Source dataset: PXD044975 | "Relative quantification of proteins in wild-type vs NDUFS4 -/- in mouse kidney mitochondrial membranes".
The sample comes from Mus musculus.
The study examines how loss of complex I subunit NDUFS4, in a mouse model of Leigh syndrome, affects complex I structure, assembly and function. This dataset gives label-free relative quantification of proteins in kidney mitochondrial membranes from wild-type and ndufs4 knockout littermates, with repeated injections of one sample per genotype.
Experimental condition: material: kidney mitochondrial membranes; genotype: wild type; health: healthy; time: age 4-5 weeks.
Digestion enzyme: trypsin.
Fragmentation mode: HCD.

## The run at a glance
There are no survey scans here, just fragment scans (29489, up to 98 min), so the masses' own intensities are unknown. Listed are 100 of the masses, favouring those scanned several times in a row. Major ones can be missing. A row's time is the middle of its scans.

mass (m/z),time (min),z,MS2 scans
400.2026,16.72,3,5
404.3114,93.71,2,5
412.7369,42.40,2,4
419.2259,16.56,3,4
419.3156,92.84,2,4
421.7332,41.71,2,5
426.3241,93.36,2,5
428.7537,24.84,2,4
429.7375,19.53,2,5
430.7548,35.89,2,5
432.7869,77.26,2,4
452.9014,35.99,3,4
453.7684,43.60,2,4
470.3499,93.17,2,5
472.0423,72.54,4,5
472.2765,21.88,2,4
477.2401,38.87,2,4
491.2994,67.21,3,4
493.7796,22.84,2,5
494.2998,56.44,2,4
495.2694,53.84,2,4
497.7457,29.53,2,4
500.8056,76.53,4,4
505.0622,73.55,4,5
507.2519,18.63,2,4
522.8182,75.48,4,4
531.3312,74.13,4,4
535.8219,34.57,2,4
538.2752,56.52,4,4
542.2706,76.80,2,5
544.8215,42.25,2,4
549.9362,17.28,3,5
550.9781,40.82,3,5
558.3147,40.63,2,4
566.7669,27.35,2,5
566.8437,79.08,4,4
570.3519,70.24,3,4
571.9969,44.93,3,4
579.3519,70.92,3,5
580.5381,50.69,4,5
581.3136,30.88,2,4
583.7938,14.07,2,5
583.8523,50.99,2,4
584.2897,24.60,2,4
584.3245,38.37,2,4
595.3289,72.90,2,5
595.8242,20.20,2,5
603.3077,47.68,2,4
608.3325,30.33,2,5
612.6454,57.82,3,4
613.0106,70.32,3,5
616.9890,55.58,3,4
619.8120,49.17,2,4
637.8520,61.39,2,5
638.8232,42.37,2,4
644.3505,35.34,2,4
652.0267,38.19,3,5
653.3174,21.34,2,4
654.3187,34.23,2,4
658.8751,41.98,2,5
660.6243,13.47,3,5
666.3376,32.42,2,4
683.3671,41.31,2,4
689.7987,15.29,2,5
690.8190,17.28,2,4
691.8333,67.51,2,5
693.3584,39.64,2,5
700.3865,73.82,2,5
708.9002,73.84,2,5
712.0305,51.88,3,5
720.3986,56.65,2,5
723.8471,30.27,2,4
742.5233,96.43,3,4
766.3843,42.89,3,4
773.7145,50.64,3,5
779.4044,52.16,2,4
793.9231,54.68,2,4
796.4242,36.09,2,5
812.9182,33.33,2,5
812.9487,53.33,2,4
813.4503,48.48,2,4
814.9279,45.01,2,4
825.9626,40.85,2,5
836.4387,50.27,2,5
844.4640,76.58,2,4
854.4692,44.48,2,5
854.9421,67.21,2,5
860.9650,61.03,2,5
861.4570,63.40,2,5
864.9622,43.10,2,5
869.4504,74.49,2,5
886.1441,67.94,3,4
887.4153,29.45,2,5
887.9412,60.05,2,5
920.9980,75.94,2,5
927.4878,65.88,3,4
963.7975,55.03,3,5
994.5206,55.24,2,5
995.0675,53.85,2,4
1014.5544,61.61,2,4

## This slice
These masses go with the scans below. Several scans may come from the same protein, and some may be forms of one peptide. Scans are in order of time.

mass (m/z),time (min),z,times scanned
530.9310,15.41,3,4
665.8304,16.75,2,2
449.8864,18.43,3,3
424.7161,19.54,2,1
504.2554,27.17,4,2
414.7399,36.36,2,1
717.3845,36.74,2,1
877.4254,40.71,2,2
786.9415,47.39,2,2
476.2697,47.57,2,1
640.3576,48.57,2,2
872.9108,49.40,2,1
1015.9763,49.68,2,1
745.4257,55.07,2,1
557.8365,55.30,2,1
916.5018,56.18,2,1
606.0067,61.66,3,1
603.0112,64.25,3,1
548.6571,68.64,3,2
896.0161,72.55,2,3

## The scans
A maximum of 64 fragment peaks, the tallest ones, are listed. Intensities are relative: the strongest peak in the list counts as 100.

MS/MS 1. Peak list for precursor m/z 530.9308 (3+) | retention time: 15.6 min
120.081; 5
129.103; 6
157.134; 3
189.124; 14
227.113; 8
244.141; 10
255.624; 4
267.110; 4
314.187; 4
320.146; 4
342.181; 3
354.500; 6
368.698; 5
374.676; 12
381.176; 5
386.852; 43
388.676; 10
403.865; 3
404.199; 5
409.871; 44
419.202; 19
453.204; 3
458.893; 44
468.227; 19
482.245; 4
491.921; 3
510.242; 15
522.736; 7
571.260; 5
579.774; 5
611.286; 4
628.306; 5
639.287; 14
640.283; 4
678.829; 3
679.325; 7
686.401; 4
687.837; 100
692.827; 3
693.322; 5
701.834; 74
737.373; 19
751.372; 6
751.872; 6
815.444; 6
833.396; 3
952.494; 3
Shortlist:
1. SRHEEHERPPFVA | 0.99
From: Cytochrome c oxidase subunit 6A1, mitochondrial (Cox6a1, P43024)
Identified fragments:
120.081; 5 "imm(F)"
129.103; 6 "none"
157.134; 3 "none"
189.124; 14 "y(2)"
227.113; 8 "b(2)-NH3"
244.141; 10 "b(2)"
255.624; 4 "b(4)²⁺"
267.110; 4 "none"
314.187; 4 "none"
320.146; 4 "b(5)²⁺"
342.181; 3 "internal-PPF"
354.500; 6 "none"
368.698; 5 "none"
374.676; 12 "none"
381.176; 5 "none"
386.852; 43 "none"
388.676; 10 "b(6)²⁺"
403.865; 3 "none"
404.199; 5 "y(10)³⁺"
409.871; 44 "none"
419.202; 19 "none"
453.204; 3 "b(7)²⁺"
458.893; 44 "none"
468.227; 19 "none"
482.245; 4 "a(4)"
491.921; 3 "none"
510.242; 15 "b(4)"
522.736; 7 "b(8)-NH3²⁺"
571.260; 5 "b(9)-NH3²⁺"
579.774; 5 "b(9)²⁺"
611.286; 4 "none"
628.306; 5 "b(10)²⁺"
639.287; 14 "b(5)"
640.283; 4 "none"
678.829; 3 "none"
679.325; 7 "none"
686.401; 4 "y(6)"
687.837; 100 "none"
692.827; 3 "b(11)-H2O²⁺"
693.322; 5 "b(11)-NH3²⁺"
701.834; 74 "b(11)²⁺"
737.373; 19 "none"
751.372; 6 "b(12)²⁺"
751.872; 6 "b(12)²⁺ 13C"
815.444; 6 "y(7)"
833.396; 3 "none"
952.494; 3 "y(8)"

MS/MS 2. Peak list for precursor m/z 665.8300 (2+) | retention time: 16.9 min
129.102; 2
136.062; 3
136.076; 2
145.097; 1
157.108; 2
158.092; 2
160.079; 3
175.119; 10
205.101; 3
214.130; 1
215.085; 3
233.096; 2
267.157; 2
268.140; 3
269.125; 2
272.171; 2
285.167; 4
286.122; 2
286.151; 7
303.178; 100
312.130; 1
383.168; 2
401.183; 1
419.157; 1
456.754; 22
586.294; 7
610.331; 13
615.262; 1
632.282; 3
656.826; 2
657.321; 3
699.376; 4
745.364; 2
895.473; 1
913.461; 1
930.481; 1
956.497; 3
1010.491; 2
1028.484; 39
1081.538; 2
Shortlist:
1. MTADGRLPADQR | 0.99
From: Mitochondrial 2-oxoglutarate/malate carrier protein (Slc25a11, Q9CR62)
Identified fragments:
129.102; 2 "none"
136.062; 3 "none"
136.076; 2 "none"
145.097; 1 "none"
157.108; 2 "y(1)-H2O"
158.092; 2 "y(1)-NH3"
160.079; 3 "none"
175.119; 10 "y(1)"
205.101; 3 "a(2)"
214.130; 1 "internal-GR"
215.085; 3 "b(2)-H2O"
233.096; 2 "b(2)"
267.157; 2 "none"
268.140; 3 "none"
269.125; 2 "none"
272.171; 2 "none"
285.167; 4 "y(2)-H2O"
286.122; 2 "b(3)-H2O"
286.151; 7 "y(2)-NH3"
303.178; 100 "y(2)"
312.130; 1 "none"
383.168; 2 "none"
401.183; 1 "none"
419.157; 1 "b(4)"
456.754; 22 "y(8)²⁺"
586.294; 7 "y(5)"
610.331; 13 "none"
615.262; 1 "b(6)-NH3"
632.282; 3 "b(6)"
656.826; 2 "prec-H2O²⁺"
657.321; 3 "prec-NH3²⁺"
699.376; 4 "y(6)"
745.364; 2 "b(7)"
895.473; 1 "y(8)-NH3"
913.461; 1 "b(9)"
930.481; 1 "none"
956.497; 3 "none"
1010.491; 2 "none"
1028.484; 39 "b(10)"
1081.538; 2 "y(10)-NH3"

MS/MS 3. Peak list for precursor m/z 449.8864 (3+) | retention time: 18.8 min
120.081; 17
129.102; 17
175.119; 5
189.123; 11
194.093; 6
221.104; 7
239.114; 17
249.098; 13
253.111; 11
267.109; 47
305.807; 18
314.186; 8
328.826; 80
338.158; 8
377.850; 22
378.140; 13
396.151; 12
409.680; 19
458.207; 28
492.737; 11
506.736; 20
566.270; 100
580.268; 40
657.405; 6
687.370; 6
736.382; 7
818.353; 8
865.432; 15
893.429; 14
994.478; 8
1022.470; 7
Relative to scan 1, this peptide measures about 243.13 Da lighter. Shared peaks include that scan's y(2). Moved by the same mass, divided by the ion's charge: that scan's b(4) to 267.109 (b(2) here), b(5) to 396.151 (b(3) here), b(9)²⁺ to 458.207 (b(7)²⁺ here), b(10)²⁺ to 506.736 (b(8)²⁺ here), b(11)²⁺ to 580.268 (b(9)²⁺ here).
Shortlist:
1. HEEHERPPFVA | 0.99
From: Cytochrome c oxidase subunit 6A1, mitochondrial (Cox6a1, P43024)
Identified fragments:
120.081; 17 "imm(F)"
129.102; 17 "none"
175.119; 5 "none"
189.123; 11 "y(2)"
194.093; 6 "none"
221.104; 7 "none"
239.114; 17 "a(2)"
249.098; 13 "b(2)-H2O"
253.111; 11 "none"
267.109; 47 "b(2)"
305.807; 18 "none"
314.186; 8 "none"
328.826; 80 "none"
338.158; 8 "none"
377.850; 22 "none"
378.140; 13 "b(3)-H2O"
396.151; 12 "b(3)"
409.680; 19 "b(6)²⁺"
458.207; 28 "b(7)²⁺"
492.737; 11 "none"
506.736; 20 "b(8)²⁺"
566.270; 100 "none"
580.268; 40 "b(9)²⁺"
657.405; 6 "none"
687.370; 6 "none"
736.382; 7 "none"
818.353; 8 "b(6)"
865.432; 15 "none"
893.429; 14 "none"
994.478; 8 "none"
1022.470; 7 "none"

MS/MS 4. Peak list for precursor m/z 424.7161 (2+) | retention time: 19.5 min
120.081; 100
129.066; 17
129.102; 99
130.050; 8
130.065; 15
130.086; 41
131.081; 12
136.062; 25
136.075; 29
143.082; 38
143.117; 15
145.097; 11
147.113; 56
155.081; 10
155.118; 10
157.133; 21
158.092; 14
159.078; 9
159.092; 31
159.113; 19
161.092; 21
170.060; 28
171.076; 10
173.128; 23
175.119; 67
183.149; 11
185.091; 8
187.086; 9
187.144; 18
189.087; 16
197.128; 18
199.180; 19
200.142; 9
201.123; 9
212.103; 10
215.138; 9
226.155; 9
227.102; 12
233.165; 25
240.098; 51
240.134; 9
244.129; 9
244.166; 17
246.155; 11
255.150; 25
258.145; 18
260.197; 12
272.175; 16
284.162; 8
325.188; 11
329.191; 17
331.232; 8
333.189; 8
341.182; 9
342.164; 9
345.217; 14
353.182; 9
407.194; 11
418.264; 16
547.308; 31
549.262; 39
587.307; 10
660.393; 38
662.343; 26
Shortlist:
1. WLSESAR | 0.98
From: Solute carrier family 22 member 19 (Slc22a19, Q8VCA0) (or a close relative)
Identified fragments:
120.081; 100 "none"
129.066; 17 "none"
129.102; 99 "none"
130.050; 8 "none"
130.065; 15 "none"
130.086; 41 "none"
131.081; 12 "none"
136.062; 25 "none"
136.075; 29 "none"
143.082; 38 "none"
143.117; 15 "none"
145.097; 11 "none"
147.113; 56 "none"
155.081; 10 "none"
155.118; 10 "none"
157.133; 21 "none"
158.092; 14 "y(1)-NH3"
159.078; 9 "none"
159.092; 31 "imm(W)"
159.113; 19 "none"
161.092; 21 "none"
170.060; 28 "none"
171.076; 10 "none"
173.128; 23 "none"
175.119; 67 "y(1)"
183.149; 11 "none"
185.091; 8 "none"
187.086; 9 "none"
187.144; 18 "none"
189.087; 16 "none"
197.128; 18 "none"
199.180; 19 "none"
200.142; 9 "none"
201.123; 9 "none"
212.103; 10 "none"
215.138; 9 "none"
226.155; 9 "none"
227.102; 12 "none"
233.165; 25 "none"
240.098; 51 "none"
240.134; 9 "none"
244.129; 9 "none"
244.166; 17 "none"
246.155; 11 "y(2)"
255.150; 25 "none"
258.145; 18 "none"
260.197; 12 "none"
272.175; 16 "a(2)"
284.162; 8 "none"
325.188; 11 "none"
329.191; 17 "none"
331.232; 8 "none"
333.189; 8 "y(3)"
341.182; 9 "none"
342.164; 9 "none"
345.217; 14 "none"
353.182; 9 "none"
407.194; 11 "none"
418.264; 16 "none"
547.308; 31 "none"
549.262; 39 "y(5)"
587.307; 10 "none"
660.393; 38 "none"
662.343; 26 "y(6)"

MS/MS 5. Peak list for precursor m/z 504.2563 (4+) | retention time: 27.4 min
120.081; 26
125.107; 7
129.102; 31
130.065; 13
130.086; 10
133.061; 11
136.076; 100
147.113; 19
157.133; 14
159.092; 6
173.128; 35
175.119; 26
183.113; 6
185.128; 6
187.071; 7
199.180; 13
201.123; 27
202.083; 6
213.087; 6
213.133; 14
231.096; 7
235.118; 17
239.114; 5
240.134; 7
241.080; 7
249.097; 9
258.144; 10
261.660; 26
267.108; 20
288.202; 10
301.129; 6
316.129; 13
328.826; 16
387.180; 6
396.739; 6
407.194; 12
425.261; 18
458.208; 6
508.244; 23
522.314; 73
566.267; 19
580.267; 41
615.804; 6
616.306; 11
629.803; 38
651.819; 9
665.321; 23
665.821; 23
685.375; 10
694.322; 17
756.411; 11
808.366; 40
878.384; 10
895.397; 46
Compared with scan 3, this peptide measures about 666.36 Da heavier. Shared peaks include scan 3's b(2), b(7)²⁺ and b(9)²⁺.
Shortlist:
1. HEEHERPPFVAYPHLR | 0.99
From: Cytochrome c oxidase subunit 6A1, mitochondrial (Cox6a1, P43024)
Identified fragments:
120.081; 26 "imm(F)"
125.107; 7 "none"
129.102; 31 "none"
130.065; 13 "none"
130.086; 10 "none"
133.061; 11 "none"
136.076; 100 "imm(Y)"
147.113; 19 "none"
157.133; 14 "none"
159.092; 6 "none"
173.128; 35 "none"
175.119; 26 "y(1)"
183.113; 6 "none"
185.128; 6 "none"
187.071; 7 "none"
199.180; 13 "none"
201.123; 27 "none"
202.083; 6 "none"
213.087; 6 "none"
213.133; 14 "y(3)²⁺"
231.096; 7 "none"
235.118; 17 "internal-PH"
239.114; 5 "a(2)"
240.134; 7 "none"
241.080; 7 "none"
249.097; 9 "b(2)-H2O"
258.144; 10 "none"
261.660; 26 "y(4)²⁺"
267.108; 20 "b(2)"
288.202; 10 "y(2)"
301.129; 6 "none"
316.129; 13 "none"
328.826; 16 "none"
387.180; 6 "b(9)³⁺"
396.739; 6 "none"
407.194; 12 "none"
425.261; 18 "y(3)"
458.208; 6 "b(7)²⁺"
508.244; 23 "none"
522.314; 73 "y(4)"
566.267; 19 "none"
580.267; 41 "b(9)²⁺"
615.804; 6 "none"
616.306; 11 "none"
629.803; 38 "b(10)²⁺"
651.819; 9 "none"
665.321; 23 "b(11)²⁺"
665.821; 23 "b(11)²⁺ 13C"
685.375; 10 "y(5)"
694.322; 17 "none"
756.411; 11 "y(6)"
808.366; 40 "none"
878.384; 10 "none"
895.397; 46 "none"

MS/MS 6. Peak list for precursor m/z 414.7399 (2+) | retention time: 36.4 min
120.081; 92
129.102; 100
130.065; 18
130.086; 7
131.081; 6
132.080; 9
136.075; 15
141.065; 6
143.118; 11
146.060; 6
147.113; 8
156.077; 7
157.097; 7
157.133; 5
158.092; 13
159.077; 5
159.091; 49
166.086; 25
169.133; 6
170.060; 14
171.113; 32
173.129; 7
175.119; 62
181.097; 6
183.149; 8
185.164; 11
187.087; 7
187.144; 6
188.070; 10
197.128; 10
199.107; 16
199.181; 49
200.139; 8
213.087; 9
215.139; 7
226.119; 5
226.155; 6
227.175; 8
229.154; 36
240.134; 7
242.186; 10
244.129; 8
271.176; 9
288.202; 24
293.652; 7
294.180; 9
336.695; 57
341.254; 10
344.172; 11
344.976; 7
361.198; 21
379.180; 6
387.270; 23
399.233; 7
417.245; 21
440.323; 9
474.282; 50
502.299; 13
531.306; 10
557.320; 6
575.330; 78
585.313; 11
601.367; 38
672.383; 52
Shortlist:
1. GVPTLWR | 0.98
From: Mitochondrial 2-oxoglutarate/malate carrier protein (Slc25a11, Q9CR62)
Identified fragments:
120.081; 92 "none"
129.102; 100 "a(2)"
130.065; 18 "none"
130.086; 7 "none"
131.081; 6 "none"
132.080; 9 "none"
136.075; 15 "none"
141.065; 6 "none"
143.118; 11 "none"
146.060; 6 "none"
147.113; 8 "none"
156.077; 7 "none"
157.097; 7 "b(2)"
157.133; 5 "none"
158.092; 13 "y(1)-NH3"
159.077; 5 "none"
159.091; 49 "imm(W)"
166.086; 25 "none"
169.133; 6 "internal-VP-CO"
170.060; 14 "none"
171.113; 32 "internal-PT-CO"
173.129; 7 "none"
175.119; 62 "y(1)"
181.097; 6 "internal-PT-H2O"
183.149; 8 "none"
185.164; 11 "none"
187.087; 7 "none"
187.144; 6 "internal-TL-CO"
188.070; 10 "none"
197.128; 10 "internal-VP"
199.107; 16 "internal-PT"
199.181; 49 "none"
200.139; 8 "none"
213.087; 9 "none"
215.139; 7 "internal-TL"
226.119; 5 "none"
226.155; 6 "a(3)"
227.175; 8 "none"
229.154; 36 "none"
240.134; 7 "none"
242.186; 10 "none"
244.129; 8 "none"
271.176; 9 "none"
288.202; 24 "none"
293.652; 7 "none"
294.180; 9 "none"
336.695; 57 "y(5)²⁺"
341.254; 10 "none"
344.172; 11 "y(2)-NH3"
344.976; 7 "none"
361.198; 21 "y(2)"
379.180; 6 "none"
387.270; 23 "none"
399.233; 7 "none"
417.245; 21 "none"
440.323; 9 "none"
474.282; 50 "y(3)"
502.299; 13 "none"
531.306; 10 "none"
557.320; 6 "y(4)-H2O"
575.330; 78 "y(4)"
585.313; 11 "none"
601.367; 38 "none"
672.383; 52 "y(5)"

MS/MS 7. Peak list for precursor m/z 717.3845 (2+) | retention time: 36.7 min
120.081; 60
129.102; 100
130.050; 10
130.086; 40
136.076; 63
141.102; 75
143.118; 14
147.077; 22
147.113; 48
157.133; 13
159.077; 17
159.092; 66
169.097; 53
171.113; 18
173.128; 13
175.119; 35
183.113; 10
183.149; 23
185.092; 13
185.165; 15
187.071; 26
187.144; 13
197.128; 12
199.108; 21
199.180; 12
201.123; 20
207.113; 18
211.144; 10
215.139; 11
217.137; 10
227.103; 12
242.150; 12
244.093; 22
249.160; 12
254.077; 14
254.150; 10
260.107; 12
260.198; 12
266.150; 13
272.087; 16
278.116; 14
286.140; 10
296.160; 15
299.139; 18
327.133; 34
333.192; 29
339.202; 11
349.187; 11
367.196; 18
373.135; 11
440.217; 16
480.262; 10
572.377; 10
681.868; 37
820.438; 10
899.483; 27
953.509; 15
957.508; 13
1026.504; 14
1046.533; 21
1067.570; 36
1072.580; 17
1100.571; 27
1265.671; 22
Shortlist:
1. APPTPAPDDLAQLK | 0.99
From: Protein LYRIC (Mtdh, Q80WJ7)
Identified fragments:
120.081; 60 "none"
129.102; 100 "y(1)-H2O"
130.050; 10 "none"
130.086; 40 "y(1)-NH3"
136.076; 63 "none"
141.102; 75 "a(2)"
143.118; 14 "none"
147.077; 22 "none"
147.113; 48 "y(1)"
157.133; 13 "none"
159.077; 17 "none"
159.092; 66 "none"
169.097; 53 "b(2)"
171.113; 18 "none"
173.128; 13 "none"
175.119; 35 "none"
183.113; 10 "none"
183.149; 23 "none"
185.092; 13 "none"
185.165; 15 "none"
187.071; 26 "none"
187.144; 13 "none"
197.128; 12 "none"
199.108; 21 "none"
199.180; 12 "none"
201.123; 20 "none"
207.113; 18 "none"
211.144; 10 "none"
215.139; 11 "none"
217.137; 10 "none"
227.103; 12 "none"
242.150; 12 "none"
244.093; 22 "none"
249.160; 12 "none"
254.077; 14 "none"
254.150; 10 "none"
260.107; 12 "none"
260.198; 12 "y(2)"
266.150; 13 "b(3)"
272.087; 16 "none"
278.116; 14 "none"
286.140; 10 "none"
296.160; 15 "internal-PPT"
299.139; 18 "none"
327.133; 34 "none"
333.192; 29 "none"
339.202; 11 "a(4)"
349.187; 11 "b(4)-H2O"
367.196; 18 "b(4)"
373.135; 11 "none"
440.217; 16 "none"
480.262; 10 "none"
572.377; 10 "y(5)"
681.868; 37 "y(13)²⁺"
820.438; 10 "none"
899.483; 27 "y(8)"
953.509; 15 "none"
957.508; 13 "none"
1026.504; 14 "none"
1046.533; 21 "none"
1067.570; 36 "y(10)"
1072.580; 17 "none"
1100.571; 27 "none"
1265.671; 22 "y(12)"

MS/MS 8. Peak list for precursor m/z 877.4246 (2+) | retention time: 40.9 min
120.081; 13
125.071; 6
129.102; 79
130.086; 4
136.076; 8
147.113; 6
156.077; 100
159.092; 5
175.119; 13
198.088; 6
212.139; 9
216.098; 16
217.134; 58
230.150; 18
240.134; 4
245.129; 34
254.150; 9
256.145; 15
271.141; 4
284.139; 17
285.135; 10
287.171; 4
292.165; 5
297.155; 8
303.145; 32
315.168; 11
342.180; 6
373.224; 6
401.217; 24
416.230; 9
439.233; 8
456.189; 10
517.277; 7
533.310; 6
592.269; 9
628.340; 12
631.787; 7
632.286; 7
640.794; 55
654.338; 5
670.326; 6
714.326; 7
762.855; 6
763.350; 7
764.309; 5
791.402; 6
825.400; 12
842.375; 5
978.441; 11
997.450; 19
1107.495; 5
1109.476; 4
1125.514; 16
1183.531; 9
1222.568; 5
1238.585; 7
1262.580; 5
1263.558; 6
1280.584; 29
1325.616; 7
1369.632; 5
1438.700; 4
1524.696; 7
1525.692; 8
Shortlist:
1. TKPFPWGDGNHTLFH | 0.98
From: Cytochrome c oxidase subunit 6A1, mitochondrial (Cox6a1, P43024)
Identified fragments:
120.081; 13 "imm(F)"
125.071; 6 "none"
129.102; 79 "none"
130.086; 4 "none"
136.076; 8 "none"
147.113; 6 "none"
156.077; 100 "y(1)"
159.092; 5 "imm(W)"
175.119; 13 "none"
198.088; 6 "none"
212.139; 9 "b(2)-H2O"
216.098; 16 "none"
217.134; 58 "internal-PF-CO"
230.150; 18 "b(2)"
240.134; 4 "none"
245.129; 34 "internal-PF"
254.150; 9 "none"
256.145; 15 "internal-PW-CO"
271.141; 4 "none"
284.139; 17 "internal-PW"
285.135; 10 "y(2)-H2O"
287.171; 4 "none"
292.165; 5 "none"
297.155; 8 "none"
303.145; 32 "y(2)"
315.168; 11 "none"
342.180; 6 "internal-PFP"
373.224; 6 "internal-KPF"
401.217; 24 "none"
416.230; 9 "y(3)"
439.233; 8 "none"
456.189; 10 "internal-PWGD"
517.277; 7 "y(4)"
533.310; 6 "none"
592.269; 9 "y(10)²⁺"
628.340; 12 "none"
631.787; 7 "y(11)-H2O²⁺"
632.286; 7 "y(11)-NH3²⁺"
640.794; 55 "y(11)²⁺"
654.338; 5 "y(5)"
670.326; 6 "none"
714.326; 7 "y(12)²⁺"
762.855; 6 "y(13)²⁺"
763.350; 7 "y(13)²⁺ 13C"
764.309; 5 "none"
791.402; 6 "none"
825.400; 12 "y(7)"
842.375; 5 "none"
978.441; 11 "none"
997.450; 19 "y(9)"
1107.495; 5 "none"
1109.476; 4 "none"
1125.514; 16 "none"
1183.531; 9 "y(10)"
1222.568; 5 "none"
1238.585; 7 "none"
1262.580; 5 "y(11)-H2O"
1263.558; 6 "y(11)-NH3"
1280.584; 29 "y(11)"
1325.616; 7 "none"
1369.632; 5 "none"
1438.700; 4 "none"
1524.696; 7 "y(13)"
1525.692; 8 "y(13) 13C"

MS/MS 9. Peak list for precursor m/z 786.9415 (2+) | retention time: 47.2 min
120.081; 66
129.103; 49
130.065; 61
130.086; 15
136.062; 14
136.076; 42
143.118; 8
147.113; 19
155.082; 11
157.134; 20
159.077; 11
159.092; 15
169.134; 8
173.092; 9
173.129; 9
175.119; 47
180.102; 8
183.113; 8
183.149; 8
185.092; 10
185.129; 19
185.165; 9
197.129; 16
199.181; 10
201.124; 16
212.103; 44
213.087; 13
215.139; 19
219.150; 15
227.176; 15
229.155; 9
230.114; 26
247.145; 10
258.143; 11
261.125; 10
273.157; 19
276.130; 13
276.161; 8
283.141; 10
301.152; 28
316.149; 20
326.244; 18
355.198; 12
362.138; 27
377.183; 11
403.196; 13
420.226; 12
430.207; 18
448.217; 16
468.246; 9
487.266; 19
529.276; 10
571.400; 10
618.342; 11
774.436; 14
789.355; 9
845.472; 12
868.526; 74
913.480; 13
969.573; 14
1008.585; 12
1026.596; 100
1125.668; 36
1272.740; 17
Shortlist:
1. ATGAFVGTPAEVALIR | 0.99
From: Mitochondrial 2-oxoglutarate/malate carrier protein (Slc25a11, Q9CR62)
Identified fragments:
120.081; 66 "imm(F)"
129.103; 49 "none"
130.065; 61 "none"
130.086; 15 "none"
136.062; 14 "none"
136.076; 42 "none"
143.118; 8 "none"
147.113; 19 "none"
155.082; 11 "b(2)-H2O"
157.134; 20 "internal-AL-CO"
159.077; 11 "internal-TG"
159.092; 15 "none"
169.134; 8 "none"
173.092; 9 "b(2)"
173.129; 9 "none"
175.119; 47 "y(1)"
180.102; 8 "none"
183.113; 8 "none"
183.149; 8 "none"
185.092; 10 "none"
185.129; 19 "internal-AL"
185.165; 9 "none"
197.129; 16 "none"
199.181; 10 "internal-LI-CO"
201.124; 16 "none"
212.103; 44 "b(3)-H2O"
213.087; 13 "none"
215.139; 19 "none"
219.150; 15 "internal-FV-CO"
227.176; 15 "internal-LI"
229.155; 9 "none"
230.114; 26 "b(3)"
247.145; 10 "internal-FV"
258.143; 11 "internal-VGT"
261.125; 10 "none"
273.157; 19 "a(4)"
276.130; 13 "none"
276.161; 8 "none"
283.141; 10 "b(4)-H2O"
301.152; 28 "b(4)"
316.149; 20 "none"
326.244; 18 "none"
355.198; 12 "internal-VGTP"
362.138; 27 "none"
377.183; 11 "internal-TGAF"
403.196; 13 "none"
420.226; 12 "a(5)"
430.207; 18 "b(5)-H2O"
448.217; 16 "b(5)"
468.246; 9 "internal-PAEVA"
487.266; 19 "none"
529.276; 10 "b(6)-H2O"
571.400; 10 "y(5)"
618.342; 11 "none"
774.436; 14 "none"
789.355; 9 "none"
845.472; 12 "none"
868.526; 74 "y(8)"
913.480; 13 "none"
969.573; 14 "y(9)"
1008.585; 12 "y(10)-H2O"
1026.596; 100 "y(10)"
1125.668; 36 "y(11)"
1272.740; 17 "y(12)"

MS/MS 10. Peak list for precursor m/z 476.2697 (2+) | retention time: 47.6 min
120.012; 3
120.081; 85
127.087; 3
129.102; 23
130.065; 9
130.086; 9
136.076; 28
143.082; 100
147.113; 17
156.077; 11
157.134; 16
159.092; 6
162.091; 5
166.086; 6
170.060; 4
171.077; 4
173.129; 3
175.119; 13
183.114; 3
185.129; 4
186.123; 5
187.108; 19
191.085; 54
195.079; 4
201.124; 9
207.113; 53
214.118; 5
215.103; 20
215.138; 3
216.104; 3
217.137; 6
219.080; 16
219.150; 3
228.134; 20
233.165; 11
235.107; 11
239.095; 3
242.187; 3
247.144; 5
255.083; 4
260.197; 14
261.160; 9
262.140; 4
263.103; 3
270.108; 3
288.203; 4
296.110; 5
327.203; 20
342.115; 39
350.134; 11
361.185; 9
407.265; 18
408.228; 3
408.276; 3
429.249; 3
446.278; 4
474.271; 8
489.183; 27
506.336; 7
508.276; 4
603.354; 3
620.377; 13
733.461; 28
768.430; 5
Shortlist:
1. SMLNVFLK | 0.99
From: Cytochrome c oxidase subunit 6A1, mitochondrial (Cox6a1, P43024)
Identified fragments:
120.012; 3 "none"
120.081; 85 "imm(F)"
127.087; 3 "none"
129.102; 23 "y(1)-H2O"
130.065; 9 "none"
130.086; 9 "y(1)-NH3"
136.076; 28 "none"
143.082; 100 "none"
147.113; 17 "y(1)"
156.077; 11 "none"
157.134; 16 "none"
159.092; 6 "none"
162.091; 5 "none"
166.086; 6 "none"
170.060; 4 "none"
171.077; 4 "none"
173.129; 3 "none"
175.119; 13 "none"
183.114; 3 "none"
185.129; 4 "none"
186.123; 5 "none"
187.108; 19 "none"
191.085; 54 "a(2)"
195.079; 4 "none"
201.124; 9 "none"
207.113; 53 "none"
214.118; 5 "none"
215.103; 20 "none"
215.138; 3 "none"
216.104; 3 "none"
217.137; 6 "none"
219.080; 16 "b(2)"
219.150; 3 "none"
228.134; 20 "none"
233.165; 11 "none"
235.107; 11 "none"
239.095; 3 "none"
242.187; 3 "y(2)-H2O"
247.144; 5 "none"
255.083; 4 "none"
260.197; 14 "y(2)"
261.160; 9 "none"
262.140; 4 "none"
263.103; 3 "none"
270.108; 3 "none"
288.203; 4 "none"
296.110; 5 "none"
327.203; 20 "internal-LNV"
342.115; 39 "none"
350.134; 11 "none"
361.185; 9 "internal-NVF"
407.265; 18 "y(3)"
408.228; 3 "none"
408.276; 3 "none"
429.249; 3 "none"
446.278; 4 "none"
474.271; 8 "internal-LNVF"
489.183; 27 "none"
506.336; 7 "y(4)"
508.276; 4 "none"
603.354; 3 "y(5)-NH3"
620.377; 13 "y(5)"
733.461; 28 "y(6)"
768.430; 5 "none"

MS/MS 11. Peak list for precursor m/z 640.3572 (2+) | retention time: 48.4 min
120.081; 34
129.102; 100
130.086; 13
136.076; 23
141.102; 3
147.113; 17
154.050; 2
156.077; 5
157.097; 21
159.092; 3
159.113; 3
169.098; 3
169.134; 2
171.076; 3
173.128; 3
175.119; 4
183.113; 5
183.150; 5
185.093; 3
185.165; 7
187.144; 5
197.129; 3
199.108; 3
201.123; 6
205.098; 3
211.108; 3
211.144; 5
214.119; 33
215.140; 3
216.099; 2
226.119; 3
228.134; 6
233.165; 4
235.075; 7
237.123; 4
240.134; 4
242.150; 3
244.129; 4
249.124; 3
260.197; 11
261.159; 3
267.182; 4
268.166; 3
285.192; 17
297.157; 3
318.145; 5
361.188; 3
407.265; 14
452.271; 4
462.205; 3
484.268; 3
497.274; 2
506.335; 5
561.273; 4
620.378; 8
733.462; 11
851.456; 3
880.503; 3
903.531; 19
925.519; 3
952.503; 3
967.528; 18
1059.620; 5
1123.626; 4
Against scan 10, this peptide measures about 328.18 Da heavier. Recurring here: scan 10's y(1), y(2), y(3), y(4), y(5) and y(6).
Shortlist:
1. GVGVSM(+15.99)LNVFLK | 0.99
From: Cytochrome c oxidase subunit 6A1, mitochondrial (Cox6a1, P43024)
Identified fragments:
120.081; 34 "imm(F)"
129.102; 100 "a(2)"
130.086; 13 "y(1)-NH3"
136.076; 23 "none"
141.102; 3 "none"
147.113; 17 "y(1)"
154.050; 2 "none"
156.077; 5 "none"
157.097; 21 "b(2)"
159.092; 3 "none"
159.113; 3 "none"
169.098; 3 "none"
169.134; 2 "none"
171.076; 3 "none"
173.128; 3 "none"
175.119; 4 "none"
183.113; 5 "none"
183.150; 5 "none"
185.093; 3 "none"
185.165; 7 "none"
187.144; 5 "none"
197.129; 3 "none"
199.108; 3 "none"
201.123; 6 "none"
205.098; 3 "none"
211.108; 3 "none"
211.144; 5 "none"
214.119; 33 "b(3)"
215.140; 3 "none"
216.099; 2 "none"
226.119; 3 "internal-GVS-H2O"
228.134; 6 "internal-LN"
233.165; 4 "internal-FL-CO"
235.075; 7 "internal-SM(+15.99)"
237.123; 4 "none"
240.134; 4 "none"
242.150; 3 "none"
244.129; 4 "internal-GVS"
249.124; 3 "none"
260.197; 11 "y(2)"
261.159; 3 "internal-FL"
267.182; 4 "none"
268.166; 3 "none"
285.192; 17 "none"
297.157; 3 "none"
318.145; 5 "none"
361.188; 3 "internal-NVF"
407.265; 14 "y(3)"
452.271; 4 "y(8)-CH4SO²⁺"
462.205; 3 "internal-SM(+15.99)LN"
484.268; 3 "y(8)²⁺"
497.274; 2 "none"
506.335; 5 "y(4)"
561.273; 4 "none"
620.378; 8 "y(5)"
733.462; 11 "y(6)"
851.456; 3 "none"
880.503; 3 "y(7)"
903.531; 19 "y(8)-CH4SO"
925.519; 3 "none"
952.503; 3 "none"
967.528; 18 "y(8)"
1059.620; 5 "y(10)-CH4SO"
1123.626; 4 "y(10)"

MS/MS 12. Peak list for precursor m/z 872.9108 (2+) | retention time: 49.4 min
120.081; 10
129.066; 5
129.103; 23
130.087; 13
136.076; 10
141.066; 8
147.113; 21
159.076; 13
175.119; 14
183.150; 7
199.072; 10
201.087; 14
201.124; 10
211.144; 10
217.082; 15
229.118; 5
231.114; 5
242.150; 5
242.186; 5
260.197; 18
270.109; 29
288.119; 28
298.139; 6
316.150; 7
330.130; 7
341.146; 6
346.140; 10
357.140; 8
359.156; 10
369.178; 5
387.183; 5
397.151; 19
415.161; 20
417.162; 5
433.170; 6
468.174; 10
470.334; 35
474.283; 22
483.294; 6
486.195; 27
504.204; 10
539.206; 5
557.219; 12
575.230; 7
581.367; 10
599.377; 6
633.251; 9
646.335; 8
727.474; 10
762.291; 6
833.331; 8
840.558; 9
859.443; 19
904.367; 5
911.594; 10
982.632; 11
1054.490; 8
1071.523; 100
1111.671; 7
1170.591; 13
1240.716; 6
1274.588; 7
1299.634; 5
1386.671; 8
Shortlist:
1. ASEASEVPDNVGDWLR | 0.99
From: Mitochondrial import receptor subunit TOM6 homolog (Tomm6, Q9CQN3)
Identified fragments:
120.081; 10 "none"
129.066; 5 "none"
129.103; 23 "none"
130.087; 13 "none"
136.076; 10 "none"
141.066; 8 "b(2)-H2O"
147.113; 21 "none"
159.076; 13 "b(2)"
175.119; 14 "y(1)"
183.150; 7 "none"
199.072; 10 "none"
201.087; 14 "none"
201.124; 10 "none"
211.144; 10 "none"
217.082; 15 "none"
229.118; 5 "none"
231.114; 5 "none"
242.150; 5 "none"
242.186; 5 "none"
260.197; 18 "none"
270.109; 29 "b(3)-H2O"
288.119; 28 "b(3)"
298.139; 6 "internal-SEV-H2O"
316.150; 7 "internal-SEV"
330.130; 7 "none"
341.146; 6 "b(4)-H2O"
346.140; 10 "none"
357.140; 8 "none"
359.156; 10 "b(4)"
369.178; 5 "none"
387.183; 5 "none"
397.151; 19 "none"
415.161; 20 "none"
417.162; 5 "internal-EASE"
433.170; 6 "none"
468.174; 10 "none"
470.334; 35 "none"
474.283; 22 "y(3)"
483.294; 6 "none"
486.195; 27 "none"
504.204; 10 "none"
539.206; 5 "none"
557.219; 12 "b(6)-H2O"
575.230; 7 "b(6)"
581.367; 10 "none"
599.377; 6 "none"
633.251; 9 "none"
646.335; 8 "y(5)"
727.474; 10 "none"
762.291; 6 "none"
833.331; 8 "none"
840.558; 9 "none"
859.443; 19 "y(7)"
904.367; 5 "none"
911.594; 10 "none"
982.632; 11 "none"
1054.490; 8 "y(9)-NH3"
1071.523; 100 "y(9)"
1111.671; 7 "none"
1170.591; 13 "y(10)"
1240.716; 6 "none"
1274.588; 7 "none"
1299.634; 5 "y(11)"
1386.671; 8 "y(12)"

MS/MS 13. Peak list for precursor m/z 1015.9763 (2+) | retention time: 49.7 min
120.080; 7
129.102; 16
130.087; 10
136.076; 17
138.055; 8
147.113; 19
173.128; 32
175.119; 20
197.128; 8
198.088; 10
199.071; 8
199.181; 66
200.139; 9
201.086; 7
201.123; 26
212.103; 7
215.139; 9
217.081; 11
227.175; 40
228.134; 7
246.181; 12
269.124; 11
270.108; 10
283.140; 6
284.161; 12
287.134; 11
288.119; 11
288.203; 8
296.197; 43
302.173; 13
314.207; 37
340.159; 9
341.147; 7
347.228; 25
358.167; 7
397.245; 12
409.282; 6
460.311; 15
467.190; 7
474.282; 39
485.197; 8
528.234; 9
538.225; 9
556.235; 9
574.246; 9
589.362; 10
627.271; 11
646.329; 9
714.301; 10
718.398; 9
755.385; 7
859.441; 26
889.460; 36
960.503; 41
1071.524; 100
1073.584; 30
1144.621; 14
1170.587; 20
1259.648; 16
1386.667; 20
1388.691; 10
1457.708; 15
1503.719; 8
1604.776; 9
Relative to scan 12, the neutral mass is about 286.13 Da heavier. The peaks in common include scan 12's y(1), y(3), y(5), y(7), y(9), y(10) and y(12). Shifted by that mass: scan 12's b(3) to 574.246 (b(7) here).
Shortlist:
1. AAGSASEASEVPDNVGDWLR | 0.99
From: Mitochondrial import receptor subunit TOM6 homolog (Tomm6, Q9CQN3)
Identified fragments:
120.080; 7 "none"
129.102; 16 "none"
130.087; 10 "none"
136.076; 17 "none"
138.055; 8 "none"
147.113; 19 "none"
173.128; 32 "none"
175.119; 20 "y(1)"
197.128; 8 "none"
198.088; 10 "none"
199.071; 8 "none"
199.181; 66 "none"
200.139; 9 "none"
201.086; 7 "none"
201.123; 26 "none"
212.103; 7 "none"
215.139; 9 "none"
217.081; 11 "none"
227.175; 40 "none"
228.134; 7 "none"
246.181; 12 "none"
269.124; 11 "b(4)-H2O"
270.108; 10 "internal-ASE-H2O"
283.140; 6 "none"
284.161; 12 "none"
287.134; 11 "b(4)"
288.119; 11 "internal-ASE"
288.203; 8 "y(2)"
296.197; 43 "none"
302.173; 13 "none"
314.207; 37 "none"
340.159; 9 "b(5)-H2O"
341.147; 7 "none"
347.228; 25 "none"
358.167; 7 "none"
397.245; 12 "none"
409.282; 6 "none"
460.311; 15 "none"
467.190; 7 "none"
474.282; 39 "y(3)"
485.197; 8 "none"
528.234; 9 "none"
538.225; 9 "none"
556.235; 9 "b(7)-H2O"
574.246; 9 "b(7)"
589.362; 10 "none"
627.271; 11 "b(8)-H2O"
646.329; 9 "y(5)"
714.301; 10 "b(9)-H2O"
718.398; 9 "none"
755.385; 7 "none"
859.441; 26 "y(7)"
889.460; 36 "none"
960.503; 41 "none"
1071.524; 100 "y(9)"
1073.584; 30 "none"
1144.621; 14 "none"
1170.587; 20 "y(10)"
1259.648; 16 "none"
1386.667; 20 "y(12)"
1388.691; 10 "none"
1457.708; 15 "y(13)"
1503.719; 8 "none"
1604.776; 9 "none"

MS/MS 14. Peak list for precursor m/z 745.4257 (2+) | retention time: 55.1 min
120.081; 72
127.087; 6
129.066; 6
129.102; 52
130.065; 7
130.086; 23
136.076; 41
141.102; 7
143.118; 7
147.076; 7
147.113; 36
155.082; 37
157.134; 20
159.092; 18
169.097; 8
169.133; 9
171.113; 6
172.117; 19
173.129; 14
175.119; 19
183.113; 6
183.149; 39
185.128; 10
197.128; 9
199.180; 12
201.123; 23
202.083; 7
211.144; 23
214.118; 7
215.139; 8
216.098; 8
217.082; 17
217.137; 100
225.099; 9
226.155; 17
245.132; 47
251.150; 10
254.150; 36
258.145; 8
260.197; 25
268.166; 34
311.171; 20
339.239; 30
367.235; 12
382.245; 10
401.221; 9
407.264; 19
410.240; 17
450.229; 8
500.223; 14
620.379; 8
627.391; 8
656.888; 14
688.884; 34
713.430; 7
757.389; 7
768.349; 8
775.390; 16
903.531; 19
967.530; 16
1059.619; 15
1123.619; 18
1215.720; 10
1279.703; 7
Compared with scan 11, this peptide measures about 210.14 Da heavier. Recurring here: that scan's y(1), y(2), y(3), y(5), y(8) and y(10). Shifted by that mass: scan 11's b(2) to 367.235 (b(4) here).
Shortlist:
1. LPGVGVSM(+15.99)LNVFLK | 0.99
From: Cytochrome c oxidase subunit 6A1, mitochondrial (Cox6a1, P43024)
Identified fragments:
120.081; 72 "imm(F)"
127.087; 6 "none"
129.066; 6 "none"
129.102; 52 "y(1)-H2O"
130.065; 7 "none"
130.086; 23 "y(1)-NH3"
136.076; 41 "none"
141.102; 7 "none"
143.118; 7 "none"
147.076; 7 "none"
147.113; 36 "y(1)"
155.082; 37 "none"
157.134; 20 "none"
159.092; 18 "none"
169.097; 8 "none"
169.133; 9 "none"
171.113; 6 "none"
172.117; 19 "none"
173.129; 14 "none"
175.119; 19 "none"
183.113; 6 "none"
183.149; 39 "a(2)"
185.128; 10 "none"
197.128; 9 "none"
199.180; 12 "none"
201.123; 23 "none"
202.083; 7 "none"
211.144; 23 "b(2)"
214.118; 7 "internal-GVG"
215.139; 8 "none"
216.098; 8 "none"
217.082; 17 "none"
217.137; 100 "none"
225.099; 9 "none"
226.155; 17 "none"
245.132; 47 "none"
251.150; 10 "none"
254.150; 36 "internal-PGV"
258.145; 8 "none"
260.197; 25 "y(2)"
268.166; 34 "b(3)"
311.171; 20 "internal-PGVG"
339.239; 30 "a(4)"
367.235; 12 "b(4)"
382.245; 10 "none"
401.221; 9 "none"
407.264; 19 "y(3)"
410.240; 17 "internal-PGVGV"
450.229; 8 "none"
500.223; 14 "none"
620.379; 8 "y(5)"
627.391; 8 "none"
656.888; 14 "y(13)-CH4SO²⁺"
688.884; 34 "y(13)²⁺"
713.430; 7 "prec-CH4SO²⁺"
757.389; 7 "b(8)"
768.349; 8 "none"
775.390; 16 "none"
903.531; 19 "y(8)-CH4SO"
967.530; 16 "y(8)"
1059.619; 15 "y(10)-CH4SO"
1123.619; 18 "y(10)"
1215.720; 10 "none"
1279.703; 7 "y(12)"

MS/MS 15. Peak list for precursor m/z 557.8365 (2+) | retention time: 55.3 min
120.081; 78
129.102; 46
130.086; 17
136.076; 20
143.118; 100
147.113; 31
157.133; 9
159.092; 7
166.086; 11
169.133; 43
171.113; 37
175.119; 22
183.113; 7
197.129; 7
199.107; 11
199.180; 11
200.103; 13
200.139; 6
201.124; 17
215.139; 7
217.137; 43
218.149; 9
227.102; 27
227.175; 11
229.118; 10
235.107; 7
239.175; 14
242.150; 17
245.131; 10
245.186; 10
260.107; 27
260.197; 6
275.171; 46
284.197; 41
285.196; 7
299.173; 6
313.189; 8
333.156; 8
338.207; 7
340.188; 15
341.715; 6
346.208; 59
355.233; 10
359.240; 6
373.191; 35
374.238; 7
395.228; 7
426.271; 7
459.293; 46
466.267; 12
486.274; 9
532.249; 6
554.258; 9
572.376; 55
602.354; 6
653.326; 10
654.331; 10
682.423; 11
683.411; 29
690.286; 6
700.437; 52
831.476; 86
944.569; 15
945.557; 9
Shortlist:
1. GLIMQLLAGAK | 0.99
From: Protein transport protein Sec61 subunit alpha isoform 1 (Sec61a1, P61620) (or a close relative)
Identified fragments:
120.081; 78 "none"
129.102; 46 "y(1)-H2O"
130.086; 17 "y(1)-NH3"
136.076; 20 "none"
143.118; 100 "a(2)"
147.113; 31 "y(1)"
157.133; 9 "none"
159.092; 7 "none"
166.086; 11 "none"
169.133; 43 "none"
171.113; 37 "b(2)"
175.119; 22 "none"
183.113; 7 "none"
197.129; 7 "none"
199.107; 11 "none"
199.180; 11 "internal-LI-CO"
200.103; 13 "internal-AGA"
200.139; 6 "y(2)-H2O"
201.124; 17 "y(2)-NH3"
215.139; 7 "none"
217.137; 43 "internal-IM-CO"
218.149; 9 "y(2)"
227.102; 27 "none"
227.175; 11 "internal-LI"
229.118; 10 "none"
235.107; 7 "none"
239.175; 14 "none"
242.150; 17 "internal-QL"
245.131; 10 "internal-IM"
245.186; 10 "none"
260.107; 27 "internal-MQ"
260.197; 6 "none"
275.171; 46 "y(3)"
284.197; 41 "b(3)"
285.196; 7 "none"
299.173; 6 "none"
313.189; 8 "internal-LAGA"
333.156; 8 "none"
338.207; 7 "none"
340.188; 15 "none"
341.715; 6 "none"
346.208; 59 "y(4)"
355.233; 10 "internal-QLL"
359.240; 6 "none"
373.191; 35 "internal-IMQ"
374.238; 7 "none"
395.228; 7 "none"
426.271; 7 "internal-QLLA"
459.293; 46 "y(5)"
466.267; 12 "none"
486.274; 9 "internal-LIMQ"
532.249; 6 "none"
554.258; 9 "none"
572.376; 55 "y(6)"
602.354; 6 "none"
653.326; 10 "none"
654.331; 10 "none"
682.423; 11 "none"
683.411; 29 "y(7)-NH3"
690.286; 6 "none"
700.437; 52 "y(7)"
831.476; 86 "y(8)"
944.569; 15 "y(9)"
945.557; 9 "none"

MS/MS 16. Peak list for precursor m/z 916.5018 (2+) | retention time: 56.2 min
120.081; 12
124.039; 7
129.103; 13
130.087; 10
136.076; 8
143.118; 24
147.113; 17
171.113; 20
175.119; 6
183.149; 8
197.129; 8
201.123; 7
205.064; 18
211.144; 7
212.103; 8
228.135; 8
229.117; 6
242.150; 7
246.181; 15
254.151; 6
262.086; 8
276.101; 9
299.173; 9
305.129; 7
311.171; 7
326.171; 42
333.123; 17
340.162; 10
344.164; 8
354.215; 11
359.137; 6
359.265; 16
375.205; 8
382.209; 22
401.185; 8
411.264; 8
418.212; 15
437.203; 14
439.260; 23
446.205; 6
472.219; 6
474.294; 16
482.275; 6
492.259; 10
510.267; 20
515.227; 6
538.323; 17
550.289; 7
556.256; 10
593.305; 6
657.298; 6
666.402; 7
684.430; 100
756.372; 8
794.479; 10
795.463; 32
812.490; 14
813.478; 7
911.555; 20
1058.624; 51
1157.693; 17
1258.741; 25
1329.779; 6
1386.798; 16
Shortlist:
1. GLAGM(+15.99)GATVFVQPLDLVK | 0.99
From: Mitochondrial 2-oxoglutarate/malate carrier protein (Slc25a11, Q9CR62)
Identified fragments:
120.081; 12 "imm(F)"
124.039; 7 "none"
129.103; 13 "y(1)-H2O"
130.087; 10 "y(1)-NH3"
136.076; 8 "none"
143.118; 24 "a(2)"
147.113; 17 "y(1)"
171.113; 20 "b(2)"
175.119; 6 "none"
183.149; 8 "internal-PL-CO"
197.129; 8 "none"
201.123; 7 "internal-TV"
205.064; 18 "internal-GM(+15.99)"
211.144; 7 "internal-PL"
212.103; 8 "none"
228.135; 8 "internal-VQ"
229.117; 6 "internal-LD"
242.150; 7 "b(3)"
246.181; 15 "y(2)"
254.151; 6 "none"
262.086; 8 "internal-GM(+15.99)G"
276.101; 9 "internal-AGM(+15.99)"
299.173; 9 "b(4)"
305.129; 7 "none"
311.171; 7 "none"
326.171; 42 "internal-PLD"
333.123; 17 "internal-AGM(+15.99)G"
340.162; 10 "none"
344.164; 8 "none"
354.215; 11 "none"
359.137; 6 "none"
359.265; 16 "y(3)"
375.205; 8 "internal-FVQ"
382.209; 22 "b(5)-CH4SO"
401.185; 8 "none"
411.264; 8 "none"
418.212; 15 "a(5)"
437.203; 14 "none"
439.260; 23 "none"
446.205; 6 "b(5)"
472.219; 6 "none"
474.294; 16 "y(4)"
482.275; 6 "none"
492.259; 10 "none"
510.267; 20 "b(7)-CH4SO"
515.227; 6 "none"
538.323; 17 "internal-PLDLV"
550.289; 7 "none"
556.256; 10 "b(7)-H2O"
593.305; 6 "none"
657.298; 6 "b(8)-H2O"
666.402; 7 "none"
684.430; 100 "y(6)"
756.372; 8 "b(9)-H2O"
794.479; 10 "y(7)-H2O"
795.463; 32 "y(7)-NH3"
812.490; 14 "y(7)"
813.478; 7 "none"
911.555; 20 "y(8)"
1058.624; 51 "y(9)"
1157.693; 17 "y(10)"
1258.741; 25 "y(11)"
1329.779; 6 "y(12)"
1386.798; 16 "y(13)"

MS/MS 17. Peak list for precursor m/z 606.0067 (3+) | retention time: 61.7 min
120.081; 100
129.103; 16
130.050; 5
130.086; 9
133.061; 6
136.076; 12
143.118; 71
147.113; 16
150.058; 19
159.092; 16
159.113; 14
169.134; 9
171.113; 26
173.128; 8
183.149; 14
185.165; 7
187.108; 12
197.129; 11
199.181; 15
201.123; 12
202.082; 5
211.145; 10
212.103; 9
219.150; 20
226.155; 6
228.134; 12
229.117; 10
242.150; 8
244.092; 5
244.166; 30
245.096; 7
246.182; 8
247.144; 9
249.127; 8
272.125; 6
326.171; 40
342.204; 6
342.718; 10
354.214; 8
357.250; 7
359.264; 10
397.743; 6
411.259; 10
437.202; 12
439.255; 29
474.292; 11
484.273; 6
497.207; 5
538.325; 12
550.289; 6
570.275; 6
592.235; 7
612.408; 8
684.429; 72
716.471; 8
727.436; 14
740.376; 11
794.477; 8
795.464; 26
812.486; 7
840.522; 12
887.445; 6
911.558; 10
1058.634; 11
Relative to scan 16, this peptide measures about 15.99 Da lighter. Recurring here: that scan's y(1), y(2), y(3), y(4), y(6), y(7), y(8) and y(9).
Shortlist:
1. GLAGMGATVFVQPLDLVK | 0.99
From: Mitochondrial 2-oxoglutarate/malate carrier protein (Slc25a11, Q9CR62)
Identified fragments:
120.081; 100 "imm(F)"
129.103; 16 "y(1)-H2O"
130.050; 5 "none"
130.086; 9 "y(1)-NH3"
133.061; 6 "none"
136.076; 12 "none"
143.118; 71 "a(2)"
147.113; 16 "y(1)"
150.058; 19 "none"
159.092; 16 "none"
159.113; 14 "none"
169.134; 9 "none"
171.113; 26 "b(2)"
173.128; 8 "internal-TV-CO"
183.149; 14 "internal-PL-CO"
185.165; 7 "none"
187.108; 12 "none"
197.129; 11 "none"
199.181; 15 "none"
201.123; 12 "internal-TV"
202.082; 5 "none"
211.145; 10 "internal-PL"
212.103; 9 "none"
219.150; 20 "internal-VF-CO"
226.155; 6 "none"
228.134; 12 "internal-VQ"
229.117; 10 "internal-LD"
242.150; 8 "b(3)"
244.092; 5 "none"
244.166; 30 "none"
245.096; 7 "none"
246.182; 8 "y(2)"
247.144; 9 "internal-VF"
249.127; 8 "none"
272.125; 6 "none"
326.171; 40 "internal-PLD"
342.204; 6 "internal-LDL"
342.718; 10 "y(6)²⁺"
354.214; 8 "none"
357.250; 7 "none"
359.264; 10 "y(3)"
397.743; 6 "y(7)-H2O²⁺"
411.259; 10 "none"
437.202; 12 "none"
439.255; 29 "internal-PLDL"
474.292; 11 "y(4)"
484.273; 6 "none"
497.207; 5 "none"
538.325; 12 "internal-PLDLV"
550.289; 6 "none"
570.275; 6 "none"
592.235; 7 "none"
612.408; 8 "none"
684.429; 72 "y(6)"
716.471; 8 "none"
727.436; 14 "none"
740.376; 11 "b(9)-H2O"
794.477; 8 "y(7)-H2O"
795.464; 26 "y(7)-NH3"
812.486; 7 "y(7)"
840.522; 12 "none"
887.445; 6 "b(10)-H2O"
911.558; 10 "y(8)"
1058.634; 11 "y(9)"

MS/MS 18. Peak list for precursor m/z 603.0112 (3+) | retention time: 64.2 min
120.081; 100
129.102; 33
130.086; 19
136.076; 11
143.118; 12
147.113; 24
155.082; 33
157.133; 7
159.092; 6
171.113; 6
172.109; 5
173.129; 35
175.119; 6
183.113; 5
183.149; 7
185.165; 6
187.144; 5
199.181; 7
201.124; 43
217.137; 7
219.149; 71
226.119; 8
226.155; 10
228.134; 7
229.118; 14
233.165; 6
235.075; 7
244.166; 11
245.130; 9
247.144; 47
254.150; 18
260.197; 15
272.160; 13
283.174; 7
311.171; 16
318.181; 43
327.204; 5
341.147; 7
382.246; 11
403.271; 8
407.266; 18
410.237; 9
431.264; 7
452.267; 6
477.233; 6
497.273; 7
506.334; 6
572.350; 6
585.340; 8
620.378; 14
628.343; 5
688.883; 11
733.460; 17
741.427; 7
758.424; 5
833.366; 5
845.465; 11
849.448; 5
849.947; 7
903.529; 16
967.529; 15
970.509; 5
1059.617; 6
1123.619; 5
Compared with scan 14, the neutral mass is about 317.17 Da heavier. Recurring here: scan 14's y(1), y(2), y(3), y(5), y(8), y(10) and y(13)²⁺. Moved by the same mass: scan 14's b(3) to 585.340 (b(6) here).
Shortlist:
1. FVALPGVGVSM(+15.99)LNVFLK | 0.99
From: Cytochrome c oxidase subunit 6A1, mitochondrial (Cox6a1, P43024)
Identified fragments:
120.081; 100 "imm(F)"
129.102; 33 "y(1)-H2O"
130.086; 19 "y(1)-NH3"
136.076; 11 "none"
143.118; 12 "internal-VA-CO"
147.113; 24 "y(1)"
155.082; 33 "internal-PG"
157.133; 7 "none"
159.092; 6 "none"
171.113; 6 "internal-VA"
172.109; 5 "none"
173.129; 35 "none"
175.119; 6 "none"
183.113; 5 "none"
183.149; 7 "none"
185.165; 6 "none"
187.144; 5 "none"
199.181; 7 "none"
201.124; 43 "none"
217.137; 7 "none"
219.149; 71 "a(2)"
226.119; 8 "none"
226.155; 10 "none"
228.134; 7 "internal-LN"
229.118; 14 "none"
233.165; 6 "none"
235.075; 7 "internal-SM(+15.99)"
244.166; 11 "none"
245.130; 9 "none"
247.144; 47 "b(2)"
254.150; 18 "internal-PGV"
260.197; 15 "y(2)"
272.160; 13 "none"
283.174; 7 "none"
311.171; 16 "internal-PGVG"
318.181; 43 "b(3)"
327.204; 5 "internal-LNV"
341.147; 7 "none"
382.246; 11 "none"
403.271; 8 "a(4)"
407.266; 18 "y(3)"
410.237; 9 "internal-PGVGV"
431.264; 7 "b(4)"
452.267; 6 "none"
477.233; 6 "none"
497.273; 7 "internal-PGVGVS"
506.334; 6 "y(4)"
572.350; 6 "none"
585.340; 8 "b(6)"
620.378; 14 "y(5)"
628.343; 5 "none"
688.883; 11 "y(13)²⁺"
733.460; 17 "y(6)"
741.427; 7 "b(8)"
758.424; 5 "none"
833.366; 5 "none"
845.465; 11 "none"
849.448; 5 "none"
849.947; 7 "none"
903.529; 16 "y(8)-CH4SO"
967.529; 15 "y(8)"
970.509; 5 "none"
1059.617; 6 "y(10)-CH4SO"
1123.619; 5 "y(10)"

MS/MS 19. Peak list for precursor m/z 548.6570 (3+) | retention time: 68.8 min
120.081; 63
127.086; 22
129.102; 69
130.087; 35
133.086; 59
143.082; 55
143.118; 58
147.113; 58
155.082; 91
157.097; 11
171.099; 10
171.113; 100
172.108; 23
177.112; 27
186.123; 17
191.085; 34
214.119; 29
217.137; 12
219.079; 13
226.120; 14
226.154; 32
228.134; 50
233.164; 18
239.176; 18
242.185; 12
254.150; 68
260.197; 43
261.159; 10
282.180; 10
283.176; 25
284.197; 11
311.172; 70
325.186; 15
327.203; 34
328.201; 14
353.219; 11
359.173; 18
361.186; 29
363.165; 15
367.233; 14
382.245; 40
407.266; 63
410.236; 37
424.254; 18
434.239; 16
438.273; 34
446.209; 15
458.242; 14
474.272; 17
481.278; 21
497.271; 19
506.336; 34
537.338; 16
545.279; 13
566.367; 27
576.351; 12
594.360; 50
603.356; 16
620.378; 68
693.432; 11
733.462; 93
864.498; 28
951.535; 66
Relative to scan 10, the neutral mass is about 692.42 Da heavier. Shared peaks include scan 10's y(1), y(2), y(3), y(4), y(5) and y(6).
Shortlist:
1. VALPGVGVSMLNVFLK | 0.99
From: Cytochrome c oxidase subunit 6A1, mitochondrial (Cox6a1, P43024)
Identified fragments:
120.081; 63 "imm(F)"
127.086; 22 "internal-PG-CO"
129.102; 69 "y(1)-H2O"
130.087; 35 "y(1)-NH3"
133.086; 59 "none"
143.082; 55 "none"
143.118; 58 "a(2)"
147.113; 58 "y(1)"
155.082; 91 "internal-PG"
157.097; 11 "internal-GV"
171.099; 10 "none"
171.113; 100 "b(2)"
172.108; 23 "none"
177.112; 27 "none"
186.123; 17 "internal-NV-CO"
191.085; 34 "internal-SM-CO"
214.119; 29 "internal-NV"
217.137; 12 "none"
219.079; 13 "internal-SM"
226.120; 14 "none"
226.154; 32 "none"
228.134; 50 "internal-LN"
233.164; 18 "internal-FL-CO"
239.176; 18 "none"
242.185; 12 "y(2)-H2O"
254.150; 68 "internal-PGV"
260.197; 43 "y(2)"
261.159; 10 "internal-FL"
282.180; 10 "internal-ALP"
283.176; 25 "none"
284.197; 11 "b(3)"
311.172; 70 "internal-PGVG"
325.186; 15 "none"
327.203; 34 "internal-LNV"
328.201; 14 "none"
353.219; 11 "none"
359.173; 18 "internal-MLN"
361.186; 29 "internal-NVF"
363.165; 15 "none"
367.233; 14 "y(6)²⁺"
382.245; 40 "none"
407.266; 63 "y(3)"
410.236; 37 "none"
424.254; 18 "none"
434.239; 16 "none"
438.273; 34 "b(5)"
446.209; 15 "internal-SMLN"
458.242; 14 "internal-MLNV"
474.272; 17 "internal-LNVF"
481.278; 21 "none"
497.271; 19 "internal-PGVGVS"
506.336; 34 "y(4)"
537.338; 16 "b(6)"
545.279; 13 "none"
566.367; 27 "a(7)"
576.351; 12 "b(7)-H2O"
594.360; 50 "b(7)"
603.356; 16 "y(5)-NH3"
620.378; 68 "y(5)"
693.432; 11 "b(8)"
733.462; 93 "y(6)"
864.498; 28 "y(7)"
951.535; 66 "y(8)"

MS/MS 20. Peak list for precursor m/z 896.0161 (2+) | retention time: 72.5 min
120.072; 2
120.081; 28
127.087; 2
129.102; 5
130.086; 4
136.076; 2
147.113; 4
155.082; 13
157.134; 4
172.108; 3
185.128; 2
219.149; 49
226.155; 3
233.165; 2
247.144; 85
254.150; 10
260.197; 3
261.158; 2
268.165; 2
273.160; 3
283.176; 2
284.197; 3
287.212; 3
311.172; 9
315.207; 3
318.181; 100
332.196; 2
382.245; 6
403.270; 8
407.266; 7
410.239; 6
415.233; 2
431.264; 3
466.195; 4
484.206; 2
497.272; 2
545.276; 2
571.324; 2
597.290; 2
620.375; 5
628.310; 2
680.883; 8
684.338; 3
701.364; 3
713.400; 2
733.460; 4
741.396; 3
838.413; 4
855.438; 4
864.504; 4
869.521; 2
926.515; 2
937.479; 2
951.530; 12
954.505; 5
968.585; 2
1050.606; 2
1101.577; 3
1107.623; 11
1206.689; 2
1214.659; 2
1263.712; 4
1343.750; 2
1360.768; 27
Relative to scan 18, this peptide measures about 15.99 Da lighter. Recurring here: scan 18's b(2), b(3), b(4), y(1), y(2), y(3), y(5) and y(6). Moved by the same mass, divided by the ion's charge: that scan's y(8) to 951.530, y(10) to 1107.623, y(13)²⁺ to 680.883.
Shortlist:
1. FVALPGVGVSMLNVFLK | 0.99
From: Cytochrome c oxidase subunit 6A1, mitochondrial (Cox6a1, P43024)
Identified fragments:
120.072; 2 "none"
120.081; 28 "imm(F)"
127.087; 2 "internal-PG-CO"
129.102; 5 "y(1)-H2O"
130.086; 4 "y(1)-NH3"
136.076; 2 "none"
147.113; 4 "y(1)"
155.082; 13 "internal-PG"
157.134; 4 "internal-AL-CO"
172.108; 3 "none"
185.128; 2 "internal-AL"
219.149; 49 "a(2)"
226.155; 3 "none"
233.165; 2 "internal-FL-CO"
247.144; 85 "b(2)"
254.150; 10 "internal-PGV"
260.197; 3 "y(2)"
261.158; 2 "internal-FL"
268.165; 2 "internal-LPG"
273.160; 3 "none"
283.176; 2 "none"
284.197; 3 "internal-VAL"
287.212; 3 "none"
311.172; 9 "internal-PGVG"
315.207; 3 "none"
318.181; 100 "b(3)"
332.196; 2 "none"
382.245; 6 "none"
403.270; 8 "a(4)"
407.266; 7 "y(3)"
410.239; 6 "internal-PGVGV"
415.233; 2 "none"
431.264; 3 "b(4)"
466.195; 4 "none"
484.206; 2 "none"
497.272; 2 "internal-PGVGVS"
545.276; 2 "none"
571.324; 2 "none"
597.290; 2 "none"
620.375; 5 "y(5)"
628.310; 2 "none"
680.883; 8 "y(13)²⁺"
684.338; 3 "none"
701.364; 3 "none"
713.400; 2 "none"
733.460; 4 "y(6)"
741.396; 3 "none"
838.413; 4 "none"
855.438; 4 "none"
864.504; 4 "y(7)"
869.521; 2 "none"
926.515; 2 "none"
937.479; 2 "none"
951.530; 12 "y(8)"
954.505; 5 "none"
968.585; 2 "none"
1050.606; 2 "y(9)"
1101.577; 3 "none"
1107.623; 11 "y(10)"
1206.689; 2 "y(11)"
1214.659; 2 "none"
1263.712; 4 "y(12)"
1343.750; 2 "y(13)-NH3"
1360.768; 27 "y(13)"

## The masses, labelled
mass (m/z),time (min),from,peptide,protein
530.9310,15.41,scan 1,SRHEEHERPPFVA,Cox6a1
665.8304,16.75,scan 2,MTADGRLPADQR,Slc25a11
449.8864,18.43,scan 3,HEEHERPPFVA,Cox6a1
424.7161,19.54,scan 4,WLSESAR,Slc22a19 (or a close relative)
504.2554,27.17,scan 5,HEEHERPPFVAYPHLR,Cox6a1
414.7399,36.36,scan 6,GVPTLWR,Slc25a11
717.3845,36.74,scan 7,APPTPAPDDLAQLK,Mtdh
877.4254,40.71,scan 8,TKPFPWGDGNHTLFH,Cox6a1
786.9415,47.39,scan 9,ATGAFVGTPAEVALIR,Slc25a11
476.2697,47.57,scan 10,SMLNVFLK,Cox6a1
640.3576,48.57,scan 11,GVGVSM(+15.99)LNVFLK,Cox6a1
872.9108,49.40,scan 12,ASEASEVPDNVGDWLR,Tomm6
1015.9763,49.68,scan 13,AAGSASEASEVPDNVGDWLR,Tomm6
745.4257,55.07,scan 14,LPGVGVSM(+15.99)LNVFLK,Cox6a1
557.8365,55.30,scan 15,GLIMQLLAGAK,Sec61a1 (or a close relative)
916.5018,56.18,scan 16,GLAGM(+15.99)GATVFVQPLDLVK,Slc25a11
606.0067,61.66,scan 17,GLAGMGATVFVQPLDLVK,Slc25a11
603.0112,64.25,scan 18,FVALPGVGVSM(+15.99)LNVFLK,Cox6a1
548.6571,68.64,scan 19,VALPGVGVSMLNVFLK,Cox6a1
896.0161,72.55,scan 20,FVALPGVGVSMLNVFLK,Cox6a1

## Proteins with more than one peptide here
- Scans 1, 3, 5, 8, 10, 11, 14, 18, 19 and 20: 9 peptides of Cytochrome c oxidase subunit 6A1, mitochondrial (Cox6a1, P43024). These scans cover residues 46-80 and 83-97 of its 111 residues.
- Scans 2, 6, 9, 16 and 17: 4 peptides of Mitochondrial 2-oxoglutarate/malate carrier protein (Slc25a11, Q9CR62). These scans cover residues 29-46, 131-158 and 176-182 of its 314 residues.
- Scans 12 and 13: 2 peptides of Mitochondrial import receptor subunit TOM6 homolog (Tomm6, Q9CQN3). These scans cover residues 10-29 of its 74 residues.